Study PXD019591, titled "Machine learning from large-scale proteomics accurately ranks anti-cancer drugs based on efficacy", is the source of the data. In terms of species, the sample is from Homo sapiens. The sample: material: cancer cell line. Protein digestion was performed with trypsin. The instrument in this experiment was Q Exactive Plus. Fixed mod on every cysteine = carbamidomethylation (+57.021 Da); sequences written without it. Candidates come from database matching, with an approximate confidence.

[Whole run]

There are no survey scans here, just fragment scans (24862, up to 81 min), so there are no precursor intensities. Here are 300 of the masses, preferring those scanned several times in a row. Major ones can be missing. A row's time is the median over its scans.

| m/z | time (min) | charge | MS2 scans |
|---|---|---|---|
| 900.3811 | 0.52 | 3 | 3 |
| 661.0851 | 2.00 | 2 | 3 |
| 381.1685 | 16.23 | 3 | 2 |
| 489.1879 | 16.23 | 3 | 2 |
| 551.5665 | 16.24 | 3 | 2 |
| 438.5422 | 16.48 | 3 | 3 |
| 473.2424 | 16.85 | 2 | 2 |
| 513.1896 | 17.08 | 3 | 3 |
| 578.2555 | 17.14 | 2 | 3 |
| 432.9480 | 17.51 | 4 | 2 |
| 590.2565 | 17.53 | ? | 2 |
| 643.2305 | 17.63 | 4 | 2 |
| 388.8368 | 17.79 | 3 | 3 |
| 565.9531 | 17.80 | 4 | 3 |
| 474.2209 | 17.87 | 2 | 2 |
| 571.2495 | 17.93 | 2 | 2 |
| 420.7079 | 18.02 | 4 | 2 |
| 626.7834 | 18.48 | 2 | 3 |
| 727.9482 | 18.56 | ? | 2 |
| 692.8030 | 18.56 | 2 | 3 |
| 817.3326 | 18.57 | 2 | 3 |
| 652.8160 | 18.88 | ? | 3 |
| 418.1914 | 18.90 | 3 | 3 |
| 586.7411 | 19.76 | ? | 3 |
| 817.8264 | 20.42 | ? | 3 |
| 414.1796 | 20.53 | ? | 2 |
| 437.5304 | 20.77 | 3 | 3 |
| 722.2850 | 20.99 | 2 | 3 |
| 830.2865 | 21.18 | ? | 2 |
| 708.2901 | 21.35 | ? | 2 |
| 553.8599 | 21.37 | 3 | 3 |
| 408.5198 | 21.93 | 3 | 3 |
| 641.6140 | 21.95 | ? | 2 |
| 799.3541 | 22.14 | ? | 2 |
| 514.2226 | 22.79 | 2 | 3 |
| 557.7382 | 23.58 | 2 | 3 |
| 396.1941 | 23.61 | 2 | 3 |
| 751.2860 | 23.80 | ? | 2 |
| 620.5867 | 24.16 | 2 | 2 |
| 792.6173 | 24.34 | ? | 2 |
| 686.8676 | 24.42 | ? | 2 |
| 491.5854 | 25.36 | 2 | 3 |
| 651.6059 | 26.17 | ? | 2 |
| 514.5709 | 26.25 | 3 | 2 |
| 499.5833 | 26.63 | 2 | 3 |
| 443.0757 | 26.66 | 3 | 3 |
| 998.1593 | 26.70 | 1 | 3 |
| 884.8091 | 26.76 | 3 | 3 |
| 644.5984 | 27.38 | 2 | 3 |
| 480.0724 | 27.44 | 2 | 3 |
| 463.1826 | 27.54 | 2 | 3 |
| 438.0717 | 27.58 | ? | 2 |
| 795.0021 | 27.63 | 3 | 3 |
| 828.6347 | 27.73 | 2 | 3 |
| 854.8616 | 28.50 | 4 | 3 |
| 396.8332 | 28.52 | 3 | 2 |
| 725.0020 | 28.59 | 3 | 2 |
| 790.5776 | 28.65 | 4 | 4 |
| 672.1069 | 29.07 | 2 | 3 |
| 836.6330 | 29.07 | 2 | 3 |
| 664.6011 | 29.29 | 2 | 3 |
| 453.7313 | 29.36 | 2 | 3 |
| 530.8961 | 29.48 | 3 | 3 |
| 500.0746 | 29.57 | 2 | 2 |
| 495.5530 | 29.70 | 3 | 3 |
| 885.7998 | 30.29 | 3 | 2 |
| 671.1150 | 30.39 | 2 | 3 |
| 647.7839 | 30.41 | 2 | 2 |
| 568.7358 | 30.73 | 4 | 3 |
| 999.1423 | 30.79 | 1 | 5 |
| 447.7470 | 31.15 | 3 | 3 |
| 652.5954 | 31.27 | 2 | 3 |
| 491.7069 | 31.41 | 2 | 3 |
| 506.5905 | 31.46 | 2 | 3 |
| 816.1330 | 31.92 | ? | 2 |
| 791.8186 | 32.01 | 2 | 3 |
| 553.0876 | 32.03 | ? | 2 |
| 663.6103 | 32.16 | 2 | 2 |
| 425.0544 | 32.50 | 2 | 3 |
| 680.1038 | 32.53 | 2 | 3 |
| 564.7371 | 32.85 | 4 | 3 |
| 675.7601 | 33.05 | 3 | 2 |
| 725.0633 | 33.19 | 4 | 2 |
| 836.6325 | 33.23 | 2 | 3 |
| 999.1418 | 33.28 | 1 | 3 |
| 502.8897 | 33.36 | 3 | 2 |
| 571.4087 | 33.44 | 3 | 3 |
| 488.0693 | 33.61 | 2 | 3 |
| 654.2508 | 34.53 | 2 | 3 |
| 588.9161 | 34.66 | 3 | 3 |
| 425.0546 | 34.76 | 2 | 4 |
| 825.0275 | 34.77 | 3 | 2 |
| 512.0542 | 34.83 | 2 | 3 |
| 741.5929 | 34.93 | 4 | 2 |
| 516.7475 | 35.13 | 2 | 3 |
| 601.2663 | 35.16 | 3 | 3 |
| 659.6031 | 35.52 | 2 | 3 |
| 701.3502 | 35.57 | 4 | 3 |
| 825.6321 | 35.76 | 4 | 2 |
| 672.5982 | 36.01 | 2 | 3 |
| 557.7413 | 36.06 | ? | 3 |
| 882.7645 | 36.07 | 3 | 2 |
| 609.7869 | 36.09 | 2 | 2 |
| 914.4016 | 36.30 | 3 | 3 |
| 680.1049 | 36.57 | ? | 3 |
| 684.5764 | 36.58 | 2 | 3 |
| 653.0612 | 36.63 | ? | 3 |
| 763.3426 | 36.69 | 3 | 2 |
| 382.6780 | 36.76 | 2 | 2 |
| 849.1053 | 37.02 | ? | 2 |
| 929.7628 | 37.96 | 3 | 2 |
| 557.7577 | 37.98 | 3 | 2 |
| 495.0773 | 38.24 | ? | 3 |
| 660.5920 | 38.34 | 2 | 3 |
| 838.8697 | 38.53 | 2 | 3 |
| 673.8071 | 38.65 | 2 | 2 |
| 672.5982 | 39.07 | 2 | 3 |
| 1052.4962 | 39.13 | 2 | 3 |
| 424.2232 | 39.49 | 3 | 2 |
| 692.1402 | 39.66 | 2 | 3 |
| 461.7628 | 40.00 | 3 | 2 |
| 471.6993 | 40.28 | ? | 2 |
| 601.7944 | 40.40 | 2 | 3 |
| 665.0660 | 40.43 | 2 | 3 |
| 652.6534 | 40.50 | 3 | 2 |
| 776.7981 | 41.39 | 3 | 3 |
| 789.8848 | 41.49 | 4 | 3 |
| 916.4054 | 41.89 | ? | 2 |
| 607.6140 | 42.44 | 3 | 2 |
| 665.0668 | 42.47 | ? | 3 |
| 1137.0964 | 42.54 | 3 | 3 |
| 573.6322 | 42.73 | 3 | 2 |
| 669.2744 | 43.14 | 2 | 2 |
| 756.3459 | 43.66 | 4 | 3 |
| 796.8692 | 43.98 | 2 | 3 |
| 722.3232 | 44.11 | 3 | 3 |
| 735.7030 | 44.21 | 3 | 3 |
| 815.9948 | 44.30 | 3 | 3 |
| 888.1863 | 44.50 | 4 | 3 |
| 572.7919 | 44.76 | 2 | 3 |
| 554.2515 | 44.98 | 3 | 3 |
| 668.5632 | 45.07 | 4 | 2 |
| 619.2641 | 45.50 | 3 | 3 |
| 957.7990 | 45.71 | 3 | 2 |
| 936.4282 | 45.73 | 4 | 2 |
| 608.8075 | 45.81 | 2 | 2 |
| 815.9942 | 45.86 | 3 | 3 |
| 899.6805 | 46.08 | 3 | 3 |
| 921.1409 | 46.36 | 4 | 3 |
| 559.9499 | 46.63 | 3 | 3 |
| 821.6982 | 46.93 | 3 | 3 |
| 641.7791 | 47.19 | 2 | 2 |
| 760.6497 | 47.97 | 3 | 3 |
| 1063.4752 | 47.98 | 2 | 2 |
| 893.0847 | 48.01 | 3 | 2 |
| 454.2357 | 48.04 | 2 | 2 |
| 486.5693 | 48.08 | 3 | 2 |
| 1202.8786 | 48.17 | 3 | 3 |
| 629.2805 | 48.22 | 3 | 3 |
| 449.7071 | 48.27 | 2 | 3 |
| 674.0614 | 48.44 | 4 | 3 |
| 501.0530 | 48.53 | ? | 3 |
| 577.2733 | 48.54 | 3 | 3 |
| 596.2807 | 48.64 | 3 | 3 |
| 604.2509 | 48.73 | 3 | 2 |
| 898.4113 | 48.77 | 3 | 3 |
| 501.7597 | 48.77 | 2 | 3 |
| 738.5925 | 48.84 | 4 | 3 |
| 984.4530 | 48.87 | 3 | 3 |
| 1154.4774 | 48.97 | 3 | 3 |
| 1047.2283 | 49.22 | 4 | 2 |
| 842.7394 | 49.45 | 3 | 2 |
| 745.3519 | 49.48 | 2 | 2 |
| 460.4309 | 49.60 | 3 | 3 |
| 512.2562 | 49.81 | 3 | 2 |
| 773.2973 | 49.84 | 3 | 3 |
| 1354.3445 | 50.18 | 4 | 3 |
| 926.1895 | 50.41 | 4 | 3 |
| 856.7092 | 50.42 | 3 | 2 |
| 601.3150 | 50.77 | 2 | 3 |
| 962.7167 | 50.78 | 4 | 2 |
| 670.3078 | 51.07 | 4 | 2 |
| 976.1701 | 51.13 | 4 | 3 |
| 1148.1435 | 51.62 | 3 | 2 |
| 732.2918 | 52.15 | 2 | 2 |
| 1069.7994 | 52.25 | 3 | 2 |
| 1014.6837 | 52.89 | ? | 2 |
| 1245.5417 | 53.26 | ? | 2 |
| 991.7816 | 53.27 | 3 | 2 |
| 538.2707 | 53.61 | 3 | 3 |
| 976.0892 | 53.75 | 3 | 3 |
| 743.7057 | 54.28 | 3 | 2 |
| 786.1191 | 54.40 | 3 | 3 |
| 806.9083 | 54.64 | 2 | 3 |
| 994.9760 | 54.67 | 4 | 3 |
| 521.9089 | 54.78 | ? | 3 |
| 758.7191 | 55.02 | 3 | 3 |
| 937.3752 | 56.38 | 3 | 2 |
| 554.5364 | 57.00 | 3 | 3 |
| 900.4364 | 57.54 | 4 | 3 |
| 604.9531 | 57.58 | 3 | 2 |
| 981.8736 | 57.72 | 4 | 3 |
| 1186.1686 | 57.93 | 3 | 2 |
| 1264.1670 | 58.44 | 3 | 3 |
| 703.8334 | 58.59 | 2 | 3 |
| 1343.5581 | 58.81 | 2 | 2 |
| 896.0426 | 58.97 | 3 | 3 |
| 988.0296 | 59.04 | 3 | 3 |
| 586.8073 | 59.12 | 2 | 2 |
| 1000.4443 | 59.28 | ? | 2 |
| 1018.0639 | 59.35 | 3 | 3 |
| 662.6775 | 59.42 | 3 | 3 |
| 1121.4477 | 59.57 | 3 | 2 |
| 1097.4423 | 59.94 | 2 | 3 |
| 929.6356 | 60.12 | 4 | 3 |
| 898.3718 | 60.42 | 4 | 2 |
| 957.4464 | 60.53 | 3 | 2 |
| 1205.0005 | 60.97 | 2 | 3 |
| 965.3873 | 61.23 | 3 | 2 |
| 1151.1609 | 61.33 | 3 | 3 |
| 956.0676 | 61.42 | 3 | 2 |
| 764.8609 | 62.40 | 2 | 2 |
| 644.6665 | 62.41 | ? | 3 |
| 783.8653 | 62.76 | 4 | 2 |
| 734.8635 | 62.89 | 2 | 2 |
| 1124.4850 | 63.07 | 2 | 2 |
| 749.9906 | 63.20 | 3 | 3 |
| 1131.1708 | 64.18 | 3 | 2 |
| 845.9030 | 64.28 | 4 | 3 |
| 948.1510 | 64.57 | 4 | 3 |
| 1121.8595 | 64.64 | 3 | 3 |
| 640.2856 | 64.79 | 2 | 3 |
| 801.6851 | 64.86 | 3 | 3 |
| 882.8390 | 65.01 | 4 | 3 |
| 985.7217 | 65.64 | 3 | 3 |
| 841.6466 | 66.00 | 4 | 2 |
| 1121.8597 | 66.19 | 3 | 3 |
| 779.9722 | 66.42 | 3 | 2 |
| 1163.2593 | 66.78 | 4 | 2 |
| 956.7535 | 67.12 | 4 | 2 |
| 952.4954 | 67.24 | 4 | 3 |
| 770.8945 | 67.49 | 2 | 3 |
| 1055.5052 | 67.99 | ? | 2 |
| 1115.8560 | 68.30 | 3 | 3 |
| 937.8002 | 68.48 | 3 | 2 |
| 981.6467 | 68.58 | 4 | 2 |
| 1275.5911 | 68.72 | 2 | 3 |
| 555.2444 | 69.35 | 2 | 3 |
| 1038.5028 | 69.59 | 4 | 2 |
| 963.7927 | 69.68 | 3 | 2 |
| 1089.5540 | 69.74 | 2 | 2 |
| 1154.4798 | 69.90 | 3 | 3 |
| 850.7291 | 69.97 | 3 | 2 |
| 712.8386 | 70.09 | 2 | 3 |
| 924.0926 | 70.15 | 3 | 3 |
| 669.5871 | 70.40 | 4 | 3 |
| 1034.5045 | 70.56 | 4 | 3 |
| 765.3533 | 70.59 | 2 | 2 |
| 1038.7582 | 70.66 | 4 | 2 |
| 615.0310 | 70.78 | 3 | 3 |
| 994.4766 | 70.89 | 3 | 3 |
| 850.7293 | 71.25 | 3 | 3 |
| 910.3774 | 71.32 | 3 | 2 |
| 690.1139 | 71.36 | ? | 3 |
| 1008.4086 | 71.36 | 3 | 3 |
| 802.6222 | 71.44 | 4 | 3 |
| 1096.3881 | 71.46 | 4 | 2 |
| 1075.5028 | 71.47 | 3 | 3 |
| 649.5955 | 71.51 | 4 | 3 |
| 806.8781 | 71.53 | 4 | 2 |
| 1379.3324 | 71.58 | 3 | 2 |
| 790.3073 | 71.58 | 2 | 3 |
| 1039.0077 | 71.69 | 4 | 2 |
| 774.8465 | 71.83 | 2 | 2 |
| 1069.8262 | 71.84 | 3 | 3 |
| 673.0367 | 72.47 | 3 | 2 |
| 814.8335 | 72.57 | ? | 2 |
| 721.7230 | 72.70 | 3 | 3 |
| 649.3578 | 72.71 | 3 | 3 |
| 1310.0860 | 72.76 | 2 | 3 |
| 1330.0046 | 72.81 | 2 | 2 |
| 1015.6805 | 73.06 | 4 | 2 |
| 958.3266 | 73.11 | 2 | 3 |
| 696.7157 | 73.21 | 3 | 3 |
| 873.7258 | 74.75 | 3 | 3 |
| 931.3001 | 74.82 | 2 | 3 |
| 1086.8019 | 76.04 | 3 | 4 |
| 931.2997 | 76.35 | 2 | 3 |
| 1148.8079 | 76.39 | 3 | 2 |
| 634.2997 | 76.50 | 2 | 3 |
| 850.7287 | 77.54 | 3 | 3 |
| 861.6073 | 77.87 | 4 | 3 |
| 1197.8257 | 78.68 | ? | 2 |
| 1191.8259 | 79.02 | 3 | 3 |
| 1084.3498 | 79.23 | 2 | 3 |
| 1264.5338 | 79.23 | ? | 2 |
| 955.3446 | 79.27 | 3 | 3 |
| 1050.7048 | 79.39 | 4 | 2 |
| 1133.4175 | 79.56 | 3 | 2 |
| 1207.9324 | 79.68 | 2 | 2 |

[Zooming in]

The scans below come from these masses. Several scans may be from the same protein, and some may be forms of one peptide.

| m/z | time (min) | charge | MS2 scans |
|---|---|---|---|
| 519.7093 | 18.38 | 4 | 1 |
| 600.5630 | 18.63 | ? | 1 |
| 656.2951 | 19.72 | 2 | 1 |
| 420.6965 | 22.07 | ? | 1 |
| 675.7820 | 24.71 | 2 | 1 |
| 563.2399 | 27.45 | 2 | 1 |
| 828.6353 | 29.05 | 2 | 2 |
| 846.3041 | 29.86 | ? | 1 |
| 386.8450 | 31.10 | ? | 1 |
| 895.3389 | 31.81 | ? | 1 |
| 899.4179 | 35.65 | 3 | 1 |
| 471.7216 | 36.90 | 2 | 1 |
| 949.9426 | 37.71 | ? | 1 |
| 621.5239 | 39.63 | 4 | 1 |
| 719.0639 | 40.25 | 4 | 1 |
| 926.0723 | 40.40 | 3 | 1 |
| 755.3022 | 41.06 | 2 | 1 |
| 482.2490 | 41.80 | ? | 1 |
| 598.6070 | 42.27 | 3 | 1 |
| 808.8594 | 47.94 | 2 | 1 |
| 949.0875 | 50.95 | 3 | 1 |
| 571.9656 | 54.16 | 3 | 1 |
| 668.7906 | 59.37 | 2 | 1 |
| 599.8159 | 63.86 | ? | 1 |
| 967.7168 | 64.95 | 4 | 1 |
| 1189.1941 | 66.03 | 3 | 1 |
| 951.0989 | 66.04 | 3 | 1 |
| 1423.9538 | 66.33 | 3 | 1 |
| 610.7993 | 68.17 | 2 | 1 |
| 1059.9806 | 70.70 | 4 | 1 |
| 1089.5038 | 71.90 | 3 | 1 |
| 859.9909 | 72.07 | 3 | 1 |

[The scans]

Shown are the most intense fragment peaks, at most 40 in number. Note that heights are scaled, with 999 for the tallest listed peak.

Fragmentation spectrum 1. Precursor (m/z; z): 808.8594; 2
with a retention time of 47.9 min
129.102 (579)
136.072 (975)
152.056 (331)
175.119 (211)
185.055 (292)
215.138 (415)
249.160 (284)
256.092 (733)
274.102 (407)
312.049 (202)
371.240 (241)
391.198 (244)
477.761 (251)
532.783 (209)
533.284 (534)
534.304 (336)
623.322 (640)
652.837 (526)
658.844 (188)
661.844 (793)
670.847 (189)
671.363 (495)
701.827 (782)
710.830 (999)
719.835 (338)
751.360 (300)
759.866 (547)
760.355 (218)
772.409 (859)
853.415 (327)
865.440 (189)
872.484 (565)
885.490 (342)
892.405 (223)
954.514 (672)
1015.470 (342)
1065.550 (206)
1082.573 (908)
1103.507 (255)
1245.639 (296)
Identified fragments: y2 (215.138); y3 (371.240); y4 (534.304); y5 (671.363); y6 (772.409); y7 (885.490); b3 (274.102); y8-H3PO4 (954.514); y8-H3PO4^2 (477.761); y9-H3PO4 (1082.573); y10-H3PO4 (1245.639); y10-H3PO4^2 (623.322); y11-H3PO4^2 (658.844); b2-H2O (185.055); b3-H2O (256.092); prec-H3PO4^2 (759.866)
Leading candidate: DSAYQS[+79.9663]ITHYRPV
Estimated probability: 0.99
Source protein: Emerin (EMD, P50402)

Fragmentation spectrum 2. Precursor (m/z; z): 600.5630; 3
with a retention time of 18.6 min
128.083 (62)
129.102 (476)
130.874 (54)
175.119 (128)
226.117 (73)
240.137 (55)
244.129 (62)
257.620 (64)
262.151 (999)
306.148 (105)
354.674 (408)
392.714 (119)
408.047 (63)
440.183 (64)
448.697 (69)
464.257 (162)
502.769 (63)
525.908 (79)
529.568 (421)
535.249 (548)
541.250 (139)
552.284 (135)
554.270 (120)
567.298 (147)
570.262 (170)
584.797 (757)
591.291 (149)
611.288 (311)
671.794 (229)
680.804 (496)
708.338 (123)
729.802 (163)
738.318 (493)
Identified fragments: y1 (175.119); y2 (262.151); y4^2 (257.620); y5 (611.288); y5^2 (306.148); y6 (708.338); y6^2 (354.674); y9^2 (554.270); b2 (244.129); b2-H2O (226.117)
Leading candidate: KDS[+79.9663]S[+79.9663]DRENPPHDSR
Estimated probability: 0.99
Source protein: Protein Jade-3 (JADE3, Q92613)

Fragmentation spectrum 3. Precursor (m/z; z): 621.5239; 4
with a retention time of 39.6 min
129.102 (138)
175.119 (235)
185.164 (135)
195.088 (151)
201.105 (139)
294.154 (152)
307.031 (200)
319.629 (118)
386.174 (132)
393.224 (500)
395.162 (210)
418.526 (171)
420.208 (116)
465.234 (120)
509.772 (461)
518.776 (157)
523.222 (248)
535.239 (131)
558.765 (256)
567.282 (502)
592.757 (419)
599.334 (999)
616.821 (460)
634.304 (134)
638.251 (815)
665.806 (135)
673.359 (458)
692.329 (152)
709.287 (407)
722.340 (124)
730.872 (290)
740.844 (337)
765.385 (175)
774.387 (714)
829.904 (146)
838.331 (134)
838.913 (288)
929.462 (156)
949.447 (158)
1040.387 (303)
Identified fragments: y1 (175.119); y5 (599.334); y9^2 (558.765); y11^2 (665.806); y12^2 (722.340); b2 (195.088); b4 (395.162); b5 (523.222); b6 (638.251); b6^2 (319.629); b7 (709.287); b8 (838.331); b10 (1040.387); y9-H3PO4^2 (509.772); y10-H3PO4^2 (567.282); y11-H3PO4^2 (616.821); y12-H3PO4^2 (673.359); y13-H3PO4^2 (730.872); y14-H3PO4^2 (774.387); y15-H3PO4^2 (838.913)
Leading candidate: HGEAQDAESDLVDGRHS[+79.9663]PPMVR
Estimated probability: 0.99
Source protein: Phosphoribosyl pyrophosphate synthase-associated protein 2 (PRPSAP2, O60256)

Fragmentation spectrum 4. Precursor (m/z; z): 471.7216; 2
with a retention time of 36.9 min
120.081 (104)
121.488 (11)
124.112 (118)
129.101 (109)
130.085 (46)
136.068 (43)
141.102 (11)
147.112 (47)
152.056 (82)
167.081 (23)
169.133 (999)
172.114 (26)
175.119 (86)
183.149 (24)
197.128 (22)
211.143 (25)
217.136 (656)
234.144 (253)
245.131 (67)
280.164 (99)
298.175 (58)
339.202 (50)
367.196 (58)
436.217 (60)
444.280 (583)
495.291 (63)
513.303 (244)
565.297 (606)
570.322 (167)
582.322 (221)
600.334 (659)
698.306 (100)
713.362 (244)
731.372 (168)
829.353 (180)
Identified fragments: y1 (147.112); y2 (234.144); y4 (444.280); y6 (698.306); y7 (829.353); b2 (245.131); y1-H2O (129.101); y1-NH3 (130.085); y5-H3PO4 (513.303); y6-H3PO4 (600.334); y7-H3PO4 (731.372); a2 (217.136); internal PL-CO (183.149); internal PL (211.143); internal PLS-H2O (280.164); internal PLS (298.175)
Leading candidate: IMSS[+79.9663]PLSK
Estimated probability: 0.95
Source protein: Large ribosomal subunit protein uL24 (RPL26, P61254) (or a close relative)

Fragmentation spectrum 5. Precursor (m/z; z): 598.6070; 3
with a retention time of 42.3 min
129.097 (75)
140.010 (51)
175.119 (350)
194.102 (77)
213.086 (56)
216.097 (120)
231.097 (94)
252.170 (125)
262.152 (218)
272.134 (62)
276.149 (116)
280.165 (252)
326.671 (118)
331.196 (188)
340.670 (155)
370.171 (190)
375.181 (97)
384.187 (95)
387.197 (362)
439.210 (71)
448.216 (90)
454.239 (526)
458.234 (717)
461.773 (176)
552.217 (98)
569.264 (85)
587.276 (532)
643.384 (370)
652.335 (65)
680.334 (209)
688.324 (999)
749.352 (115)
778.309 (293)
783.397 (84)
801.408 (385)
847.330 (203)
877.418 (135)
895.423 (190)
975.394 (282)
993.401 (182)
Identified fragments: y1 (175.119); y3 (387.197); y3^2 (194.102); y4 (458.234); y5 (587.276); y6 (688.324); y7 (801.408); b2 (272.134); b4 (552.217); b6 (778.309); b8 (993.401); y3-NH3 (370.171); y5-H2O (569.264); y7-H2O (783.397); b4-H3PO4 (454.239); b5-H3PO4^2 (276.149); b6-H3PO4 (680.334); b6-H3PO4^2 (340.670); b7-H2O (847.330); b7-H3PO4^2 (384.187); b8-H3PO4 (895.423); b8-H2O (975.394); b8-H3PO4^2 (448.216); internal PD (213.086); internal SQ (216.097); internal TE (231.097)
Leading candidate: DRLS[+79.9663]PESQLTEAPDR
Estimated probability: 0.99
Source protein: Zinc finger protein Gfi-1 (GFI1, Q99684)

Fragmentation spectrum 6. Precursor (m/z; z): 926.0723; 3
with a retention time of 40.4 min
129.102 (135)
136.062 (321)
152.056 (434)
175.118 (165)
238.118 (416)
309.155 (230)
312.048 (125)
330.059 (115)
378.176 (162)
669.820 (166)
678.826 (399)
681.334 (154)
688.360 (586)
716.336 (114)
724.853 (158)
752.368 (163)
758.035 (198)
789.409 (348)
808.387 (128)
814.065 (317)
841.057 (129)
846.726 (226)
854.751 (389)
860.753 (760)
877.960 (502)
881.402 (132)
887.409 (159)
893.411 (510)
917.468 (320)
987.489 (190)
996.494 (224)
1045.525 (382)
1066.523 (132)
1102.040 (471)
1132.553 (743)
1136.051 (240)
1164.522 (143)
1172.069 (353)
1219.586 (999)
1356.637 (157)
Identified fragments: y1 (175.118); y6 (688.360); y7 (789.409); y8 (917.468); y10 (1045.525); y11 (1132.553); y12 (1219.586); y13 (1356.637); y13^2 (678.826); y20^2 (996.494); y22^2 (1102.040); y25^3 (846.726); y13-H2O^2 (669.820); y20-H2O^2 (987.489); y24-H3PO4^2 (1172.069); b3-H3PO4 (238.118); b4-H3PO4 (309.155); b12-H3PO4 (1164.522); prec-H3PO4^3 (893.411)
Leading candidate: S[+79.9663]APAS[+79.9663]PNHAGVLSAHSSGAQTPESLSR
Estimated probability: 0.98
Source protein: Forkhead box protein K2 (FOXK2, Q01167)

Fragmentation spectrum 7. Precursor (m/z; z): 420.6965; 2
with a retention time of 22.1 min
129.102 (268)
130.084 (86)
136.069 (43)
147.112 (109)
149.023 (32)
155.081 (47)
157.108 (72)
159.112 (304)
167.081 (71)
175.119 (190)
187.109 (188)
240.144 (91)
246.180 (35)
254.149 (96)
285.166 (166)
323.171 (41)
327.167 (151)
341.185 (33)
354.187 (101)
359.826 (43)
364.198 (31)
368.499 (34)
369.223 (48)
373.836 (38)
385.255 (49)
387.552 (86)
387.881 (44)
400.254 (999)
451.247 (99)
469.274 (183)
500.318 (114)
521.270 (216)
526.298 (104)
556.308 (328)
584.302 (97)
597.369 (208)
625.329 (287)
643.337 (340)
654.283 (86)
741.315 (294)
Identified fragments: y1 (147.112); y2 (246.180); y4 (400.254); y6 (654.283); y7 (741.315); b2 (187.109); y1-H2O (129.102); y1-NH3 (130.084); y5-H3PO4 (469.274); y6-H3PO4 (556.308); y7-H3PO4 (643.337); a2 (159.112); internal PG (155.081); internal PGV (254.149)
Leading candidate: VSSS[+79.9663]PGVK
Estimated probability: 0.95
Source protein: ETS-related transcription factor Elf-1 (ELF1, P32519)

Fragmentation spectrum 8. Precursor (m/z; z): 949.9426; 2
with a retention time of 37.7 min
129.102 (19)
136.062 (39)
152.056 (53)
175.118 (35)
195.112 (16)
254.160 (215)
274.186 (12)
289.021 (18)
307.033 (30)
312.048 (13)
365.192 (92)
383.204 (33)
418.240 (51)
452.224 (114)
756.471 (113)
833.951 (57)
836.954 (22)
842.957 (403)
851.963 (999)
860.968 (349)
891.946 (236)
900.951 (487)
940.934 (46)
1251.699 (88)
Identified fragments: y1 (175.118); y2 (274.186); y4 (418.240); y7 (756.471); b2 (254.160); b3 (383.204); y12-H3PO4 (1251.699); b3-H2O (365.192); b4-H3PO4 (452.224); prec-H3PO4^2 (900.951); prec-H2O^2 (940.934)
Leading candidate: RPES[+79.9663]PSEIS[+79.9663]PIKGSVR
Estimated probability: 0.75
Other candidates: RPES[+79.9663]PS[+79.9663]EISPIKGSVR [0.15]
Localization is not certain.
Source protein: Wings apart-like protein homolog (WAPL, Q7Z5K2)

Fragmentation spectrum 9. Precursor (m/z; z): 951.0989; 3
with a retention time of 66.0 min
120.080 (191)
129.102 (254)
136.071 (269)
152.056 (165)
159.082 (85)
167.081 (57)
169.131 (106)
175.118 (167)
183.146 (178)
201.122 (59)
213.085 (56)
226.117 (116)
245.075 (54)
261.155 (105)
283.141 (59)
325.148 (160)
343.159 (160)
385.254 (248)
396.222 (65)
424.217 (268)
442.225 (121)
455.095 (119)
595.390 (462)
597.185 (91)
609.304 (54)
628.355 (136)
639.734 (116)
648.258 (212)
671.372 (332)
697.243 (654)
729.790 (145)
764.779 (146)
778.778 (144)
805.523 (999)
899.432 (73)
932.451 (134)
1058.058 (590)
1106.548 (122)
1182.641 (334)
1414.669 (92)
Identified fragments: y1 (175.118); y3 (385.254); y5 (595.390); y7 (805.523); y10 (1182.641); b2 (201.122); b5 (609.304); b10^2 (639.734); b11^2 (697.243); b12^2 (778.778); b11-H3PO4^2 (648.258); b12-H3PO4^2 (729.790); internal DP (213.085); internal ED (245.075); internal LF (261.155); internal YLF (424.217); imm. F (120.080)
Leading candidate: TVHRDS[+79.9663]EEEDDYLFDDPLPIPLR
Estimated probability: 0.85
Other candidates: anything else [0.15]
Source protein: Protein artemis (DCLRE1C, Q96SD1)

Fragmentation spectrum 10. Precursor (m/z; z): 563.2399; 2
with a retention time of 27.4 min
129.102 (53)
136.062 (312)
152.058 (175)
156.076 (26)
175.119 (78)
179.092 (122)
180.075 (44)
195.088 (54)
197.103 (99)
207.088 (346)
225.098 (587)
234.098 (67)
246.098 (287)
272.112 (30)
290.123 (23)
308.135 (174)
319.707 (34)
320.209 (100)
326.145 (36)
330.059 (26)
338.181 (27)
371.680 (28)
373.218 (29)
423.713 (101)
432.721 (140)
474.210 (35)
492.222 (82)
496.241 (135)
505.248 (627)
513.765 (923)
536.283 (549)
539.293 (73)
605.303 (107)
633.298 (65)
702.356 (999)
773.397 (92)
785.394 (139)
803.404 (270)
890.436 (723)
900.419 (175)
Identified fragments: y2 (338.181); y4 (536.283); b2 (225.098); b3 (326.145); y5-H3PO4 (605.303); y6-H3PO4 (702.356); y7-H3PO4 (803.404); y8-H3PO4 (890.436); b2-H2O (207.088); b3-H2O (308.135); b5-H3PO4 (492.222); b8-H3PO4^2 (423.713); a2 (197.103)
Leading candidate: HSTPS[+79.9663]PTRY
Estimated probability: 0.99
Source protein: E3 SUMO-protein ligase RanBP2 (RANBP2, P49792)

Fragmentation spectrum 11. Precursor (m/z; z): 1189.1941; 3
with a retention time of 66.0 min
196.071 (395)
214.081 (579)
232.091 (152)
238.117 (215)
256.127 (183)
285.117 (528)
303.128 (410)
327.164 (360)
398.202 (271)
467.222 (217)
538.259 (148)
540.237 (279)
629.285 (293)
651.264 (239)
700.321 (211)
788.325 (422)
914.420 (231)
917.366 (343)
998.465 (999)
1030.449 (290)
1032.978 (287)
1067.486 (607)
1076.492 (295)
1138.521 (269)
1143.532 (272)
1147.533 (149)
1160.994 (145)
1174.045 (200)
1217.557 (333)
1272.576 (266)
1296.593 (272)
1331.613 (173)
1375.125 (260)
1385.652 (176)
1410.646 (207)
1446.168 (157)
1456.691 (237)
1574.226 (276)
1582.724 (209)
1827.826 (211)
Identified fragments: nothing assigned
Leading candidate: none found

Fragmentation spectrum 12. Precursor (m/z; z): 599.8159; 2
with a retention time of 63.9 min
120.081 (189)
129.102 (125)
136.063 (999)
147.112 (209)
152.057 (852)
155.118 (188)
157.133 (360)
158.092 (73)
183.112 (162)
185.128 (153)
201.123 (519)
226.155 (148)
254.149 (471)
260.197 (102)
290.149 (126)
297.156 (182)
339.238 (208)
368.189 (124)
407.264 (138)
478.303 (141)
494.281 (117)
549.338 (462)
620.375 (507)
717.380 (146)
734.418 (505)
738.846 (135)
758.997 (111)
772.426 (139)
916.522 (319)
Identified fragments: y1 (147.112); y2 (260.197); y3 (407.264); y4 (478.303); y5 (549.338); y6 (620.375); y7 (734.418); b2 (185.128); y1-H2O (129.102); y9-H3PO4 (916.522); y10-H3PO4^2 (494.281); b3-H3PO4 (254.149); a2 (157.133); internal AAF (290.149); imm. F (120.081)
Leading candidate: LAS[+79.9663]LNAAAFLK
Estimated probability: 0.99
Source protein: Bromo adjacent homology domain-containing 1 protein (BAHD1, Q8TBE0)

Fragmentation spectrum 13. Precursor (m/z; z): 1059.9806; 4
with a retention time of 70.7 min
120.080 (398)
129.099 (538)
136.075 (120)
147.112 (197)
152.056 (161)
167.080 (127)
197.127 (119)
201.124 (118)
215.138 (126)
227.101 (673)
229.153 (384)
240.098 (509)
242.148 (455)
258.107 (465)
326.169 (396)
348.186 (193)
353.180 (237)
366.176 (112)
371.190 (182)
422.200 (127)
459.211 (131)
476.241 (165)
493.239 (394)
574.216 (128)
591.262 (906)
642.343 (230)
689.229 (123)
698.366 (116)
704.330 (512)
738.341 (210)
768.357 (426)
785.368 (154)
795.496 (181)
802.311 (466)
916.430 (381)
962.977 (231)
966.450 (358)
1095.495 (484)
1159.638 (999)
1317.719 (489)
Identified fragments: y1 (147.112); y3 (348.186); y4 (476.241); y5 (591.262); y6 (738.341); y8 (966.450); y9 (1095.495); b2 (258.107); b3 (371.190); y4-NH3 (459.211); y16-H3PO4^2 (916.430); b2-H2O (240.098); b3-H2O (353.180); b7-H2O (768.357); internal LS (201.124); internal PE (227.101); internal QL (242.148); internal PEV (326.169); imm. F (120.080)
Leading candidate: EQLSAQELMESGLQIQKS[+79.9663]PEPEVLS[+79.9663]TQEDLFDQSNK at M+1
Estimated probability: 0.45
Other candidates: EQLSAQELMES[+79.9663]GLQIQKSPEPEVLS[+79.9663]TQEDLFDQSNK at M+1 [0.15]; EQLSAQELMES[+79.9663]GLQIQKS[+79.9663]PEPEVLSTQEDLFDQSNK at M+1 [0.10]; EQLSAQELMESGLQIQKS[+79.9663]PEPEVLST[+79.9663]QEDLFDQSNK at M+1 [0.05]; anything else [0.25]
Localization is not certain.
Source protein: TP53-binding protein 1 (TP53BP1, Q12888), if the peptide is right

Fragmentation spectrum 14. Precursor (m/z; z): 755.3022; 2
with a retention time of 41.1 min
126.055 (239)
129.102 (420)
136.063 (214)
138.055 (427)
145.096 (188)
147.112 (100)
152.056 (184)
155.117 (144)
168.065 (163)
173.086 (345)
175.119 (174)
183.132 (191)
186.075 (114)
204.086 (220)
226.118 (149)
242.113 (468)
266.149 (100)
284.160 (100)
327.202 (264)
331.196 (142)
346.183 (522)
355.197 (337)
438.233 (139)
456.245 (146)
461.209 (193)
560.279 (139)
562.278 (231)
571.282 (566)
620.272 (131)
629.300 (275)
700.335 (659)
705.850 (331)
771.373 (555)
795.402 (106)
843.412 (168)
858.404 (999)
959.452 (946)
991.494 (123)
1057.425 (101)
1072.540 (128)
Identified fragments: y1 (175.119); y3 (346.183); y4 (461.209); y5 (560.279); y10 (1057.425); y6-H3PO4 (629.300); y7-H3PO4 (700.335); y8-H3PO4 (771.373); y9-H3PO4 (858.404); y10-H3PO4 (959.452); y11-H3PO4 (1072.540); y12-H3PO4^2 (620.272); b3-H3PO4 (242.113); b4-H3PO4 (355.197); b5-H3PO4 (456.245); a2 (145.096)
Leading candidate: TAS[+79.9663]LTSAAS[+79.9663]VDGNR
Estimated probability: 0.80
Other candidates: T[+79.9663]ASLTSAAS[+79.9663]VDGNR [0.20]
Localization is not certain.
Source protein: Protein NDRG2 (NDRG2, Q9UN36)

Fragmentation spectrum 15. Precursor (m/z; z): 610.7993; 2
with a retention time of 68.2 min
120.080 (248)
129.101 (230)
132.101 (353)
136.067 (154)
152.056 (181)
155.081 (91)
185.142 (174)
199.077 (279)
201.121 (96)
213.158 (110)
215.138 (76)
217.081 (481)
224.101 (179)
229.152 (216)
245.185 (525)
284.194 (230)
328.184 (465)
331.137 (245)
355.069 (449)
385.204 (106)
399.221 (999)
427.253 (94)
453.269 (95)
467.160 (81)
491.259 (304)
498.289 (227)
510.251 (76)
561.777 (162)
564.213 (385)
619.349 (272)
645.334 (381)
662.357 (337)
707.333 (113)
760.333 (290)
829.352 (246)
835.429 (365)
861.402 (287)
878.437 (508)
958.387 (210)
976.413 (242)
Identified fragments: y1 (132.101); y2 (245.185); b3 (284.194); b8 (861.402); b9 (976.413); b9-H3PO4 (878.437); b9-H2O (958.387)
Leading candidate: AVLNPT[+79.9663]NADIL
Estimated probability: 0.70
Other candidates: anything else [0.30]
Source protein: Inositol 1,4,5-trisphosphate-gated calcium channel ITPR1 (ITPR1, Q14643), if the peptide is right

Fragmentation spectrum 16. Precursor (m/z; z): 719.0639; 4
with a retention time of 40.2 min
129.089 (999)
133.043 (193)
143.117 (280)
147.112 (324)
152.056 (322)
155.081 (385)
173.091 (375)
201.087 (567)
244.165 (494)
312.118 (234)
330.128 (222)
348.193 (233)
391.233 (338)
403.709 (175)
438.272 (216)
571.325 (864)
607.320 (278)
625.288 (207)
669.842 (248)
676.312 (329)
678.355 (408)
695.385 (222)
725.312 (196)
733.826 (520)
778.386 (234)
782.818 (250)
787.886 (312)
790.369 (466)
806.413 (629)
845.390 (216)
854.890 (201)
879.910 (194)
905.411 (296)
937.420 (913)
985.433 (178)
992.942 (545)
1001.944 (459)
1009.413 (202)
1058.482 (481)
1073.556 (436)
Identified fragments: y1 (147.112); y5 (571.325); y13^2 (782.818); b6 (607.320); b7 (678.355); b8 (806.413); b8^2 (403.709); y12-H3PO4^2 (676.312); y13-H3PO4^2 (733.826); y14-H3PO4^2 (790.369); y15-H3PO4^2 (854.890); y16-H3PO4^2 (905.411); y17-H3PO4^2 (985.433); a2 (143.117); imm. C(cam) (133.043)
Leading candidate: AVIHGEAQCTELDMDDGRHS[+79.9663]PPMVK
Estimated probability: 0.90
Source protein: Phosphoribosyl pyrophosphate synthase-associated protein 1 (PRPSAP1, Q14558)

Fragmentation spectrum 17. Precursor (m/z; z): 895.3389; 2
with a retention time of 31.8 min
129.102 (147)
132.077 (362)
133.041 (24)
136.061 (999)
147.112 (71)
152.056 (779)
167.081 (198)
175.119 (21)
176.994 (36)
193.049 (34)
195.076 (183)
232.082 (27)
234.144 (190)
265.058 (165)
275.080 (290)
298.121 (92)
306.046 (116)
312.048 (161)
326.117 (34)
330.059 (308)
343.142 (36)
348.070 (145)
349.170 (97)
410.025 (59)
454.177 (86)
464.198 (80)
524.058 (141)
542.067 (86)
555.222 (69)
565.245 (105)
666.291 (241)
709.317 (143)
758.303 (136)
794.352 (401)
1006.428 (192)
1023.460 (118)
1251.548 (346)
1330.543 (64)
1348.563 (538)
Identified fragments: y1 (147.112); y2 (234.144); y3 (349.170); y4 (464.198); y5 (565.245); y6 (666.291); y8 (794.352); y10 (1023.460); y12 (1251.548); y14^2 (758.303); b2 (275.080); y1-H2O (129.102); y10-NH3 (1006.428); y14-H3PO4^2 (709.317); imm. C(cam) (133.041)
Leading candidate: NCPS[+79.9663]PMQTGATTDDSK
Estimated probability: 0.99
Source protein: ELAV-like protein 4 (ELAVL4, P26378)

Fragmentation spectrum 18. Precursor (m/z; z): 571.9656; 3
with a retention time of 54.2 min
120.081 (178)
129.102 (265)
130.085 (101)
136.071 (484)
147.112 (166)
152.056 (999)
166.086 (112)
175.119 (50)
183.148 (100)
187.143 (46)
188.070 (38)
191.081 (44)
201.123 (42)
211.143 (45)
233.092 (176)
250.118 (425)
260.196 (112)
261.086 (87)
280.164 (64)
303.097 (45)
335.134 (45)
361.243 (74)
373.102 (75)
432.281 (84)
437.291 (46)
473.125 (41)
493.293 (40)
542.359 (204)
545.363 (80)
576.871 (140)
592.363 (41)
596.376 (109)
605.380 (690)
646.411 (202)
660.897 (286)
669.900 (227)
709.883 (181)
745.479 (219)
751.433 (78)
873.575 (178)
Identified fragments: y1 (147.112); y2 (260.196); y3 (361.243); y4 (432.281); y5 (545.363); y6 (646.411); y7 (745.479); y8 (873.575); y8^2 (437.291); y10^2 (542.359); y1-H2O (129.102); y1-NH3 (130.085); y11-H3PO4^2 (576.871); y12-H3PO4^2 (605.380); y13-H3PO4^2 (669.900); y13-H2O^2 (709.883); y14-H3PO4^2 (751.433); b2-NH3 (261.086); a2 (250.118); internal PI-CO (183.148); internal VT (201.123); internal PI (211.143)
Leading candidate: NYEGS[+79.9663]PIKVTLATLK
Estimated probability: 0.99
Source protein: Nucleophosmin (NPM1, P06748)

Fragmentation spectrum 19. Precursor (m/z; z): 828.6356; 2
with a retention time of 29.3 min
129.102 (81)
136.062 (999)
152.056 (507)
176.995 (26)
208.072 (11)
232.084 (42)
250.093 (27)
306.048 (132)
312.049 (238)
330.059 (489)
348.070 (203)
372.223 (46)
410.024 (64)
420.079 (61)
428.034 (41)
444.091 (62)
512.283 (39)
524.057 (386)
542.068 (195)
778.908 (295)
Identified fragments: nothing assigned
Leading candidate: unidentified

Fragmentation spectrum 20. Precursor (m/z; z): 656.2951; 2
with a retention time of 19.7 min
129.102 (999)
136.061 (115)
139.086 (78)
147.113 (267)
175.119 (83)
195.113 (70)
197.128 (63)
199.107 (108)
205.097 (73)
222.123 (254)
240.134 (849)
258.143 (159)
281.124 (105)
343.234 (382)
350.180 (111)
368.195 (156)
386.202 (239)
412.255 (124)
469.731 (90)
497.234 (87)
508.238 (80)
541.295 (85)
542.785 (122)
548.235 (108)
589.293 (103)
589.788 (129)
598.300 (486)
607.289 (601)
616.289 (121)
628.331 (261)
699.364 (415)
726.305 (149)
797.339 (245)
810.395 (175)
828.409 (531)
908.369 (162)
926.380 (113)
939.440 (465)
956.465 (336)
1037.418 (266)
Identified fragments: y1 (147.113); y3 (343.234); y6 (726.305); y7 (797.339); y8 (926.380); b2 (258.143); b3 (386.202); y1-H2O (129.102); y4-H3PO4 (412.255); y5-H3PO4 (541.295); y6-H3PO4 (628.331); y7-H3PO4 (699.364); y7-H3PO4^2 (350.180); y8-H3PO4 (828.409); y8-H2O (908.369); y9-H3PO4 (956.465); y9-NH3 (1037.418); y10-H3PO4^2 (542.785); b2-H2O (240.134); b3-H2O (368.195); b4-H2O (497.234); internal PV (197.128)
Leading candidate: EKQEASES[+79.9663]PVK
Estimated probability: 0.98
Source protein: Forkhead box protein K2 (FOXK2, Q01167)

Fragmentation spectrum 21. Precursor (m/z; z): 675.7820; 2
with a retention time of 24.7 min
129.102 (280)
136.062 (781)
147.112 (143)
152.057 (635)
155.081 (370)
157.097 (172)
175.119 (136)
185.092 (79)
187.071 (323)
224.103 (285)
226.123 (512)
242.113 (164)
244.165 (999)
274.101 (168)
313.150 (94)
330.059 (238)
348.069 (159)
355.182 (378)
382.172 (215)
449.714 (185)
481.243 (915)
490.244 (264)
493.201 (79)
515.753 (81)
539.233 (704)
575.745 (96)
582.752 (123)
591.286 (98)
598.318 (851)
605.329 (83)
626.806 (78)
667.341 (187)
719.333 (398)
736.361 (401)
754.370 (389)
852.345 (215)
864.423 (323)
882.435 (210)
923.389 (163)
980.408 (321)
Identified fragments: y1 (147.112); y2 (244.165); y5 (598.318); y7 (852.345); y8 (923.389); y9 (980.408); y10^2 (539.233); y11^2 (582.752); b2 (187.071); b3 (274.101); y1-H2O (129.102); y6-H3PO4 (667.341); y7-H3PO4 (754.370); y9-H3PO4 (882.435); y10-H3PO4^2 (490.244); internal PG (155.081); internal SP-CO (157.097); internal SP (185.092); internal SPG-H2O (224.103); internal SPG (242.113); internal SPGA (313.150)
Leading candidate: ADSPGASS[+79.9663]PEQPK
Estimated probability: 0.98
Source protein: ETS-related transcription factor Elf-1 (ELF1, P32519)

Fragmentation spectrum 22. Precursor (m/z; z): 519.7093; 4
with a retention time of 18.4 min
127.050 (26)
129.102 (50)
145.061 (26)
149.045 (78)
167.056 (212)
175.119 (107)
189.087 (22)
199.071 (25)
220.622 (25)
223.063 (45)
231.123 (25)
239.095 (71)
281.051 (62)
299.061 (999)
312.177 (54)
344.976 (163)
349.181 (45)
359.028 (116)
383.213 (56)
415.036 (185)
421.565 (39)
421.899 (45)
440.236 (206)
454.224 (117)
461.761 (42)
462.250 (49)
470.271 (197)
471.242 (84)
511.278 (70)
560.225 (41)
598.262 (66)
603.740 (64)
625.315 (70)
Identified fragments: y1 (175.119); y2 (312.177); y3 (383.213); y4 (440.236); y4^2 (220.622); y5 (511.278); y6 (625.315)
Leading candidate: GNKHDDGTQS[+79.9663]DSENAGAHR
Estimated probability: 0.40
Other candidates: GNKHDDGTQSDS[+79.9663]ENAGAHR [0.30]; GNKHDDGT[+79.9663]QSDSENAGAHR [0.15]
Localization is not certain.
Source protein: Centrosomal protein of 170 kDa (CEP170, Q5SW79)

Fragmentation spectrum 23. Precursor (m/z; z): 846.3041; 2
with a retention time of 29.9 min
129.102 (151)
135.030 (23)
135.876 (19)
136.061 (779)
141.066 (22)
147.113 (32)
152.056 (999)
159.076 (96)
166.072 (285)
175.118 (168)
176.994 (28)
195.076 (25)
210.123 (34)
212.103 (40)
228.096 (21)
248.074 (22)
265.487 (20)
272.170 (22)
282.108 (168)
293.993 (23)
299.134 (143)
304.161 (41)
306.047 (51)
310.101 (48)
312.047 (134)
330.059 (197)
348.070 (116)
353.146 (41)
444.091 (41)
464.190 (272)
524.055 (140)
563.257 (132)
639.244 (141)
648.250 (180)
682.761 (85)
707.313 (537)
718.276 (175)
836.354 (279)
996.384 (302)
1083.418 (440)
Identified fragments: y1 (175.118); y2 (304.161); y3 (464.190); y4 (563.257); y6 (707.313); y7 (836.354); y8 (996.384); y9 (1083.418); y11^2 (648.250); b2 (159.076); y11-H2O^2 (639.244); y12-H3PO4^2 (682.761); y13-H3PO4^2 (718.276); b2-H2O (141.066); b3-H2O (212.103); b4-H3PO4 (299.134)
Leading candidate: ASAS[+79.9663]PDSCEGSVCER
Estimated probability: 0.99
Source protein: Zinc finger protein Gfi-1 (GFI1, Q99684)

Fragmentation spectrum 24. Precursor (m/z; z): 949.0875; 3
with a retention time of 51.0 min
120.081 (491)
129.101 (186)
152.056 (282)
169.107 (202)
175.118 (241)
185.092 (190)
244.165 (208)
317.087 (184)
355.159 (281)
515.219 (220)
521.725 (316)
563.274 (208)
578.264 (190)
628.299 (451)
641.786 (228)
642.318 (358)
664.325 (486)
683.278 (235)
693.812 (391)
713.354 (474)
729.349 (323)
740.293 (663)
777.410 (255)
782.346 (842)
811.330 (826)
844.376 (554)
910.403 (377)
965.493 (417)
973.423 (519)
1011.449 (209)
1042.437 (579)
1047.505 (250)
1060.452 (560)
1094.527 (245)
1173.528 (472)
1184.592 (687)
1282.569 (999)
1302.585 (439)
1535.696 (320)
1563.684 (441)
Identified fragments: y2 (244.165); y6 (683.278); y7 (740.293); y8 (811.330); y9 (910.403); y10 (1011.449); y13 (1282.569); y13^2 (641.786); b4 (515.219); b5 (628.299); b6 (729.349); b7 (844.376); b8 (973.423); b9 (1060.452); b10 (1173.528); b11 (1302.585); b13 (1563.684); b13^2 (782.346); y1-H2O (129.101); y7-H3PO4 (642.318); y8-H3PO4 (713.354); y13-H3PO4 (1184.592); b9-H2O (1042.437); b9-H2O^2 (521.725); b10-H2O^2 (578.264); a13 (1535.696); internal PS (185.092); imm. F (120.081)
Leading candidate: RNDEITDESLENFPSSTVAGGSQS[+79.9663]PK
Estimated probability: 0.90
Other candidates: RNDEITDESLENFPSSTVAGGS[+79.9663]QSPK [0.10]
Localization is not certain.
Source protein: Protein artemis (DCLRE1C, Q96SD1)

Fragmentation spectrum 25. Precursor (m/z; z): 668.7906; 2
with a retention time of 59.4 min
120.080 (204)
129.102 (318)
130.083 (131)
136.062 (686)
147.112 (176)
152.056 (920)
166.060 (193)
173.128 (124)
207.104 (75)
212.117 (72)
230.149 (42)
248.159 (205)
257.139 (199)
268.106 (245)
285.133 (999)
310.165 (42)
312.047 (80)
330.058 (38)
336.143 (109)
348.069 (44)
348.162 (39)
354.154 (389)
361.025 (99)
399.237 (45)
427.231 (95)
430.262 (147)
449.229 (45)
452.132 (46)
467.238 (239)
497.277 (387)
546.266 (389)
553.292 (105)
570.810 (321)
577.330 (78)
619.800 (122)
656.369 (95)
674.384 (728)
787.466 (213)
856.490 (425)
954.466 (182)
Identified fragments: y1 (147.112); y2 (248.159); b2 (285.133); b3 (452.132); y1-H2O (129.102); y2-H2O (230.149); y4-H3PO4 (430.262); y5-H3PO4 (577.330); y6-H3PO4 (674.384); y7-H3PO4 (787.466); y8-H3PO4 (954.466); y9-H3PO4^2 (546.266); b3-H3PO4 (354.154); b4-H3PO4 (467.238); a2 (257.139); prec-H3PO4^2 (619.800); imm. F (120.080)
Leading candidate: FHS[+79.9663]LPFS[+79.9663]LTK
Estimated probability: 0.95
Source protein: Ubiquitin carboxyl-terminal hydrolase CYLD (CYLD, Q9NQC7)

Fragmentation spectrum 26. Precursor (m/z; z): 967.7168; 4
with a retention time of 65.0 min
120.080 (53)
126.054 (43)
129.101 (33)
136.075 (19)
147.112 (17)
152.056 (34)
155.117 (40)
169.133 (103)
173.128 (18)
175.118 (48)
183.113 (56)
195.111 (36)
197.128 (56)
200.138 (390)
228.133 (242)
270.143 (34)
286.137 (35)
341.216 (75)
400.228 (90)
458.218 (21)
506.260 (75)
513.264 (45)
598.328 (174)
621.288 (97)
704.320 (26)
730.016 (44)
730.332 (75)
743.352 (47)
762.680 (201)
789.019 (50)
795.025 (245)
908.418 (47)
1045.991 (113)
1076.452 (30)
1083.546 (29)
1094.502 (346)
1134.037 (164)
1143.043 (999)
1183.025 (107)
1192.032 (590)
Identified fragments: y1 (175.118); y3 (400.228); y5 (598.328); y9 (1076.452); y20^3 (762.680); y21^2 (1192.032); y21^3 (795.025); b2 (228.133); b3 (341.216); b5 (513.264); y19-H3PO4^2 (1045.991); y21-H3PO4^2 (1143.043); y21-H2O^2 (1183.025); a2 (200.138); internal PV-CO (169.133); internal PP (195.111); internal PV (197.128); internal IGD (286.137); internal PPPVD (506.260); internal PPPVDD (621.288)
Leading candidate: NIIGDISTSTVSTPVPPPVDDTWLQSASSHS[+79.9663]PTPQR
Estimated probability: 0.55
Other candidates: NIIGDISTSTVSTPVPPPVDDTWLQSASS[+79.9663]HSPTPQR [0.15]; NIIGDISTSTVSTPVPPPVDDTWLQSAS[+79.9663]SHSPTPQR [0.15]; anything else [0.15]
Localization is not certain.
Source protein: Dynamin-2 (DNM2, P50570)

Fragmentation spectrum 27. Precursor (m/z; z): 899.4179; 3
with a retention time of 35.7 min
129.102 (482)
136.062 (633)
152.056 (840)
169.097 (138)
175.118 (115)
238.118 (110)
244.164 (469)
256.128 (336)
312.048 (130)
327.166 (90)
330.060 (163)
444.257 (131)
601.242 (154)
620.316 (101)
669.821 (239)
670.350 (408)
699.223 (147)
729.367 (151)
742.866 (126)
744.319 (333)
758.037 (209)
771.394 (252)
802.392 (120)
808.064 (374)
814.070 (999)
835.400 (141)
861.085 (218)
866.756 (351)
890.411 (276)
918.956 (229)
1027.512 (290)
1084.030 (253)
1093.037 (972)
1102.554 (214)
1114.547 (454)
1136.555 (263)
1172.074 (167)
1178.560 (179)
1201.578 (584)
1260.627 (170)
Identified fragments: y1 (175.118); b3 (256.128); b4 (327.166); b10 (890.411); b12 (1102.554); b14 (1260.627); b16^2 (742.866); y4-H3PO4 (444.257); y6-H3PO4 (670.350); y7-H3PO4 (771.394); y10-H3PO4 (1027.512); y11-H3PO4 (1114.547); y12-H3PO4 (1201.578); y13-H3PO4^2 (669.821); y19-H3PO4^2 (918.956); y22-H3PO4^2 (1093.037); y23-H3PO4^2 (1136.555); y24-H3PO4^2 (1172.074); b3-H2O (238.118); prec-H3PO4^3 (866.756); internal AP (169.097)
Leading candidate: SAPASPNHAGVLSAHSSGAQTPES[+79.9663]LSR
Estimated probability: 0.50
Other candidates: SAPASPNHAGVLSAHSSGAQTPESLS[+79.9663]R [0.45]
Localization is not certain.
Source protein: Forkhead box protein K2 (FOXK2, Q01167)

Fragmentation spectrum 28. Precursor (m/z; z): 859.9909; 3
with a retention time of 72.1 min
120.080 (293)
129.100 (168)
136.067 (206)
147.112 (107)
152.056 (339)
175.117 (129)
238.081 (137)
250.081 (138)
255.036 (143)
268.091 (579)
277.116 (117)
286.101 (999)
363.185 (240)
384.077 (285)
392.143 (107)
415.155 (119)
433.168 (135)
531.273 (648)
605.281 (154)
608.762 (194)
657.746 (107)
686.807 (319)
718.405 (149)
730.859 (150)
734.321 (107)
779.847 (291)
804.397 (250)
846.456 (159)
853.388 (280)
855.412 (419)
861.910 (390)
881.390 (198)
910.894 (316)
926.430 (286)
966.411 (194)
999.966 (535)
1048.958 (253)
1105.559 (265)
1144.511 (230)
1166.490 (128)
Identified fragments: y1 (147.112); y3 (363.185); y5 (531.273); y12^2 (657.746); b2 (255.036); b3 (384.077); y1-H2O (129.100); y9-H3PO4 (855.412); y12-H3PO4^2 (608.762); y13-H3PO4^2 (686.807); y14-H3PO4^2 (779.847); y15-H3PO4^2 (853.388); y16-H3PO4^2 (910.894); y18-H3PO4^2 (1048.958); b3-H3PO4 (286.101); b4-H3PO4 (433.168); b9-H3PO4 (1166.490); internal EF (277.116); internal FED (392.143); internal DFWR (605.281); imm. F (120.080)
Leading candidate: S[+79.9663]SEFEDFWRPPS[+79.9663]PSAS[+79.9663]PASEK
Estimated probability: 0.40
Other candidates: SS[+79.9663]EFEDFWRPPS[+79.9663]PSAS[+79.9663]PASEK [0.35]; S[+79.9663]SEFEDFWRPPS[+79.9663]PS[+79.9663]ASPASEK [0.10]; SS[+79.9663]EFEDFWRPPS[+79.9663]PS[+79.9663]ASPASEK [0.10]
Localization is not certain.
Source protein: Zinc finger protein Gfi-1 (GFI1, Q99684)

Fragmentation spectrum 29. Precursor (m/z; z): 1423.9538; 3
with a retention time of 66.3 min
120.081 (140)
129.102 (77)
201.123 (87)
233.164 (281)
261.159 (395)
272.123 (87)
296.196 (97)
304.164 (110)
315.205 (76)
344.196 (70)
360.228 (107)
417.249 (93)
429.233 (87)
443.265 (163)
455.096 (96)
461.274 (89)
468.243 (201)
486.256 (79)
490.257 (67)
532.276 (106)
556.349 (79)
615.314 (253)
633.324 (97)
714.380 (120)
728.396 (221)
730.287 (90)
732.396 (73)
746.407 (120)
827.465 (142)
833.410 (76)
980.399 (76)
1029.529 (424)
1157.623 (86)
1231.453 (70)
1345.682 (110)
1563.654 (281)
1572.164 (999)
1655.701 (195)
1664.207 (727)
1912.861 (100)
Identified fragments: y5 (490.257); y8 (833.410); y10 (1029.529); y11 (1157.623); y13 (1345.682); y17 (1912.861); b2 (261.159); b3 (360.228); b4 (461.274); b7 (746.407); y1-H2O (129.102); y30-H3PO4^2 (1664.207); b4-H2O (443.265); b5-H2O (556.349); b7-H2O (728.396); b8-H2O (827.465); b28-H3PO4^2 (1572.164); a2 (233.164); internal VT (201.123); internal DGV (272.123); internal VTLD (429.233); imm. F (120.081)
Leading candidate: FIVTLDGVPSPPGYMS[+79.9663]DQEEDMCFEGMKPVNQTAASNK
Estimated probability: 0.65
Other candidates: FIVTLDGVPS[+79.9663]PPGYMSDQEEDMCFEGMKPVNQTAASNK [0.20]
Localization is not certain.
Source protein: Zinc finger CCCH domain-containing protein 14 (ZC3H14, Q6PJT7)

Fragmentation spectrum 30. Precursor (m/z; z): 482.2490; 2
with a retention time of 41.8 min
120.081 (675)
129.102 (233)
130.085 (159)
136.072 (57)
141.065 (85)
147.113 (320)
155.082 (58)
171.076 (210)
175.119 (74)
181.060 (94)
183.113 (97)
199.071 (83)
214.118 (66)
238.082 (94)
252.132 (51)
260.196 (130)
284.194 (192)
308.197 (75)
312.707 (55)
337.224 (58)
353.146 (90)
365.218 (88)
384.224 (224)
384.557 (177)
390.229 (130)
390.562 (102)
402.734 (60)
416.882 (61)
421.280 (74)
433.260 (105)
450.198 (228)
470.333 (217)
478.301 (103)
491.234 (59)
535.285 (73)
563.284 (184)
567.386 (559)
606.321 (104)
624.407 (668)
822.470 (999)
Identified fragments: y1 (147.113); y2 (260.196); y4 (470.333); y5 (567.386); y5^2 (284.194); y6 (624.407); y6^2 (312.707); y1-H2O (129.102); y1-NH3 (130.085); b2-H3PO4 (141.065); b7-H3PO4 (606.321); prec-H3PO4^2 (433.260); internal GPP (252.132); internal PPL (308.197); internal GPPL (365.218); internal PPLI (421.280)
Leading candidate: AS[+79.9663]TGPPLIK
Estimated probability: 0.98
Source protein: Pleckstrin homology domain-containing family A member 2 (PLEKHA2, Q9HB19)

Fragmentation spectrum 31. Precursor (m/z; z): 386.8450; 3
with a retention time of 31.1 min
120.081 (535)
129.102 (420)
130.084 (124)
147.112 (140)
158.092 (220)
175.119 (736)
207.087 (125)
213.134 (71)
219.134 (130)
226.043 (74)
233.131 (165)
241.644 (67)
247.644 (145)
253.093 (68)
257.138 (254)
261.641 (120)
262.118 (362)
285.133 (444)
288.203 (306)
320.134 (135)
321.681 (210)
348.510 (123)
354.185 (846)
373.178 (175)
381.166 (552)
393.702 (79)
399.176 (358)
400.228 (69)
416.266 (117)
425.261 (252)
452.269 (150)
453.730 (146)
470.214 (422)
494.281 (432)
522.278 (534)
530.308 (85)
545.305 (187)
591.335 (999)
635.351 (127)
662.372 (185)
Identified fragments: y1 (175.119); y2 (288.203); y3 (425.261); y3^2 (213.134); b2 (285.133); b3 (399.176); b4 (470.214); y1-NH3 (158.092); y4-H3PO4 (494.281); y4-H3PO4^2 (247.644); y5-H3PO4 (591.335); y6-H3PO4 (662.372); a2 (257.138); prec-H3PO4^3 (354.185); prec-NH3^3 (381.166); internal FN (262.118); imm. F (120.081)
Leading candidate: HFNAPS[+79.9663]HIR
Estimated probability: 0.99
Source protein: Large ribosomal subunit protein uL24 (RPL26, P61254)

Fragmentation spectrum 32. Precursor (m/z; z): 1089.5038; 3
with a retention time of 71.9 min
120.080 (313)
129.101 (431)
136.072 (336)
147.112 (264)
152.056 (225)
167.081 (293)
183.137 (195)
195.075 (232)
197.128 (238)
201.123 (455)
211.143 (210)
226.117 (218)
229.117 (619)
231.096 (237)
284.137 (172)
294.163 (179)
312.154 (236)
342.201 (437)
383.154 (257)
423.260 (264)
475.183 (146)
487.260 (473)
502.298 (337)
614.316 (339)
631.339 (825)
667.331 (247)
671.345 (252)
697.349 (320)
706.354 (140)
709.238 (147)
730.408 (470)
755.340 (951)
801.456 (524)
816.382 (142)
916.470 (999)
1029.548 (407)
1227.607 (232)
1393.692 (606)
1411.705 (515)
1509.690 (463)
Identified fragments: y1 (147.112); y4 (502.298); y5 (631.339); y6 (730.408); y7 (801.456); y8 (916.470); y9 (1029.548); y13 (1509.690); y13^2 (755.340); b2 (229.117); b3 (342.201); b7 (816.382); y1-H2O (129.101); y5-NH3 (614.316); y11-H3PO4 (1227.607); y13-H3PO4 (1411.705); y13-H3PO4^2 (706.354); b4-H2O (423.260); b6-H2O (667.331); a2 (201.123); internal LP (211.143); internal VEDM (475.183); internal PSS[+79.9663]ELD (709.238)
Leading candidate: EVLVEDMVSQEEAQGLPSS[+79.9663]ELDAVENQLK
Estimated probability: 0.70
Other candidates: EVLVEDMVSQEEAQGLPS[+79.9663]SELDAVENQLK [0.20]
Localization is not certain.
Source protein: Zinc finger protein 24 (ZNF24, P17028)

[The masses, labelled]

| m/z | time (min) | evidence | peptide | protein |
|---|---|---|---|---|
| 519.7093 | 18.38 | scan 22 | GNKHDDGTQS[+79.9663]DSENAGAHR (site uncertain) | CEP170 |
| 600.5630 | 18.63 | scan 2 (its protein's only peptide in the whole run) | KDS[+79.9663]S[+79.9663]DRENPPHDSR | JADE3 (rests on one peptide) |
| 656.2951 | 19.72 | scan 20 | EKQEASES[+79.9663]PVK | FOXK2 |
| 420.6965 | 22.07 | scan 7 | VSSS[+79.9663]PGVK | ELF1 |
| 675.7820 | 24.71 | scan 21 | ADSPGASS[+79.9663]PEQPK | ELF1 |
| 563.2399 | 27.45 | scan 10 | HSTPS[+79.9663]PTRY | RANBP2 |
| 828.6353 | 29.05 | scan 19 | not assigned | - |
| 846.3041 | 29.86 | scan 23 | ASAS[+79.9663]PDSCEGSVCER | GFI1 |
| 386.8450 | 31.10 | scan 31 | HFNAPS[+79.9663]HIR | RPL26 |
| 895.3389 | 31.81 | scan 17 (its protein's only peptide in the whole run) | NCPS[+79.9663]PMQTGATTDDSK | ELAVL4 (rests on one peptide) |
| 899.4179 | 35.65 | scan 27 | SAPASPNHAGVLSAHSSGAQTPES[+79.9663]LSR (site uncertain) | FOXK2 |
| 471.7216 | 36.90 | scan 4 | IMSS[+79.9663]PLSK | RPL26 (or a close relative) |
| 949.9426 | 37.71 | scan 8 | RPES[+79.9663]PSEIS[+79.9663]PIKGSVR (site uncertain) | WAPL |
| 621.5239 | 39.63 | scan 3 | HGEAQDAESDLVDGRHS[+79.9663]PPMVR | PRPSAP2 |
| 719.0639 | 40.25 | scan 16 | AVIHGEAQCTELDMDDGRHS[+79.9663]PPMVK | PRPSAP1 |
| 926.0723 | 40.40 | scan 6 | S[+79.9663]APAS[+79.9663]PNHAGVLSAHSSGAQTPESLSR | FOXK2 |
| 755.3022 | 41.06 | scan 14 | TAS[+79.9663]LTSAAS[+79.9663]VDGNR (site uncertain) | NDRG2 |
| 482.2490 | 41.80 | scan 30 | AS[+79.9663]TGPPLIK | PLEKHA2 |
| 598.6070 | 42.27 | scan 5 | DRLS[+79.9663]PESQLTEAPDR | GFI1 |
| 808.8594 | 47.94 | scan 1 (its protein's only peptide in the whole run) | DSAYQS[+79.9663]ITHYRPV | EMD (rests on one peptide) |
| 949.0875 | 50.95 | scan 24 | RNDEITDESLENFPSSTVAGGSQS[+79.9663]PK (site uncertain) | DCLRE1C |
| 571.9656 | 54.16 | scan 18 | NYEGS[+79.9663]PIKVTLATLK | NPM1 |
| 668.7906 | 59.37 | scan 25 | FHS[+79.9663]LPFS[+79.9663]LTK | CYLD |
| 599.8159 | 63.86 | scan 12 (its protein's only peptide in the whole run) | LAS[+79.9663]LNAAAFLK | BAHD1 (rests on one peptide) |
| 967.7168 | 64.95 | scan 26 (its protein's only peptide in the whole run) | NIIGDISTSTVSTPVPPPVDDTWLQSASSHS[+79.9663]PTPQR (site uncertain) | DNM2 (rests on one peptide) |
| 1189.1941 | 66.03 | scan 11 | not assigned | - |
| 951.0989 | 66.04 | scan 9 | TVHRDS[+79.9663]EEEDDYLFDDPLPIPLR | DCLRE1C |
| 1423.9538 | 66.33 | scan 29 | FIVTLDGVPSPPGYMS[+79.9663]DQEEDMCFEGMKPVNQTAASNK (site uncertain) | ZC3H14 |
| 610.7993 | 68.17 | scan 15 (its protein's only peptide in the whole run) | AVLNPT[+79.9663]NADIL (uncertain) | ITPR1, if the peptide is right (rests on one peptide) |
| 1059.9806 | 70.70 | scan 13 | EQLSAQELMESGLQIQKS[+79.9663]PEPEVLS[+79.9663]TQEDLFDQSNK at M+1 (only a guess) | TP53BP1, if the peptide is right |
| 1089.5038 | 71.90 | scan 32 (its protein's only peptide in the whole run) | EVLVEDMVSQEEAQGLPSS[+79.9663]ELDAVENQLK (site uncertain) | ZNF24 (rests on one peptide) |
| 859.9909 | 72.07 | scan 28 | S[+79.9663]SEFEDFWRPPS[+79.9663]PSAS[+79.9663]PASEK (site uncertain) | GFI1 |

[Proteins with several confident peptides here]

- Scans 4 and 31: 2 peptides of Large ribosomal subunit protein uL24 (RPL26, P61254). These scans cover residues 18-26 and 29-36 of its 145 residues. 1 of the peptides could also come from a close relative.
- Scans 5, 23 and 28: 3 peptides of Zinc finger protein Gfi-1 (GFI1, Q99684). These scans cover residues 53-103 of its 422 residues.
- Scans 6, 20 and 27: 2 peptides of Forkhead box protein K2 (FOXK2, Q01167). These scans cover residues 163-173 and 369-395 of its 660 residues.
- Scans 7 and 21: 2 peptides of ETS-related transcription factor Elf-1 (ELF1, P32519). These scans cover residues 161-173 and 331-338 of its 619 residues.
- Scans 9 and 24: 2 peptides of Protein artemis (DCLRE1C, Q96SD1). These scans cover residues 380-402 and 495-520 of its 692 residues.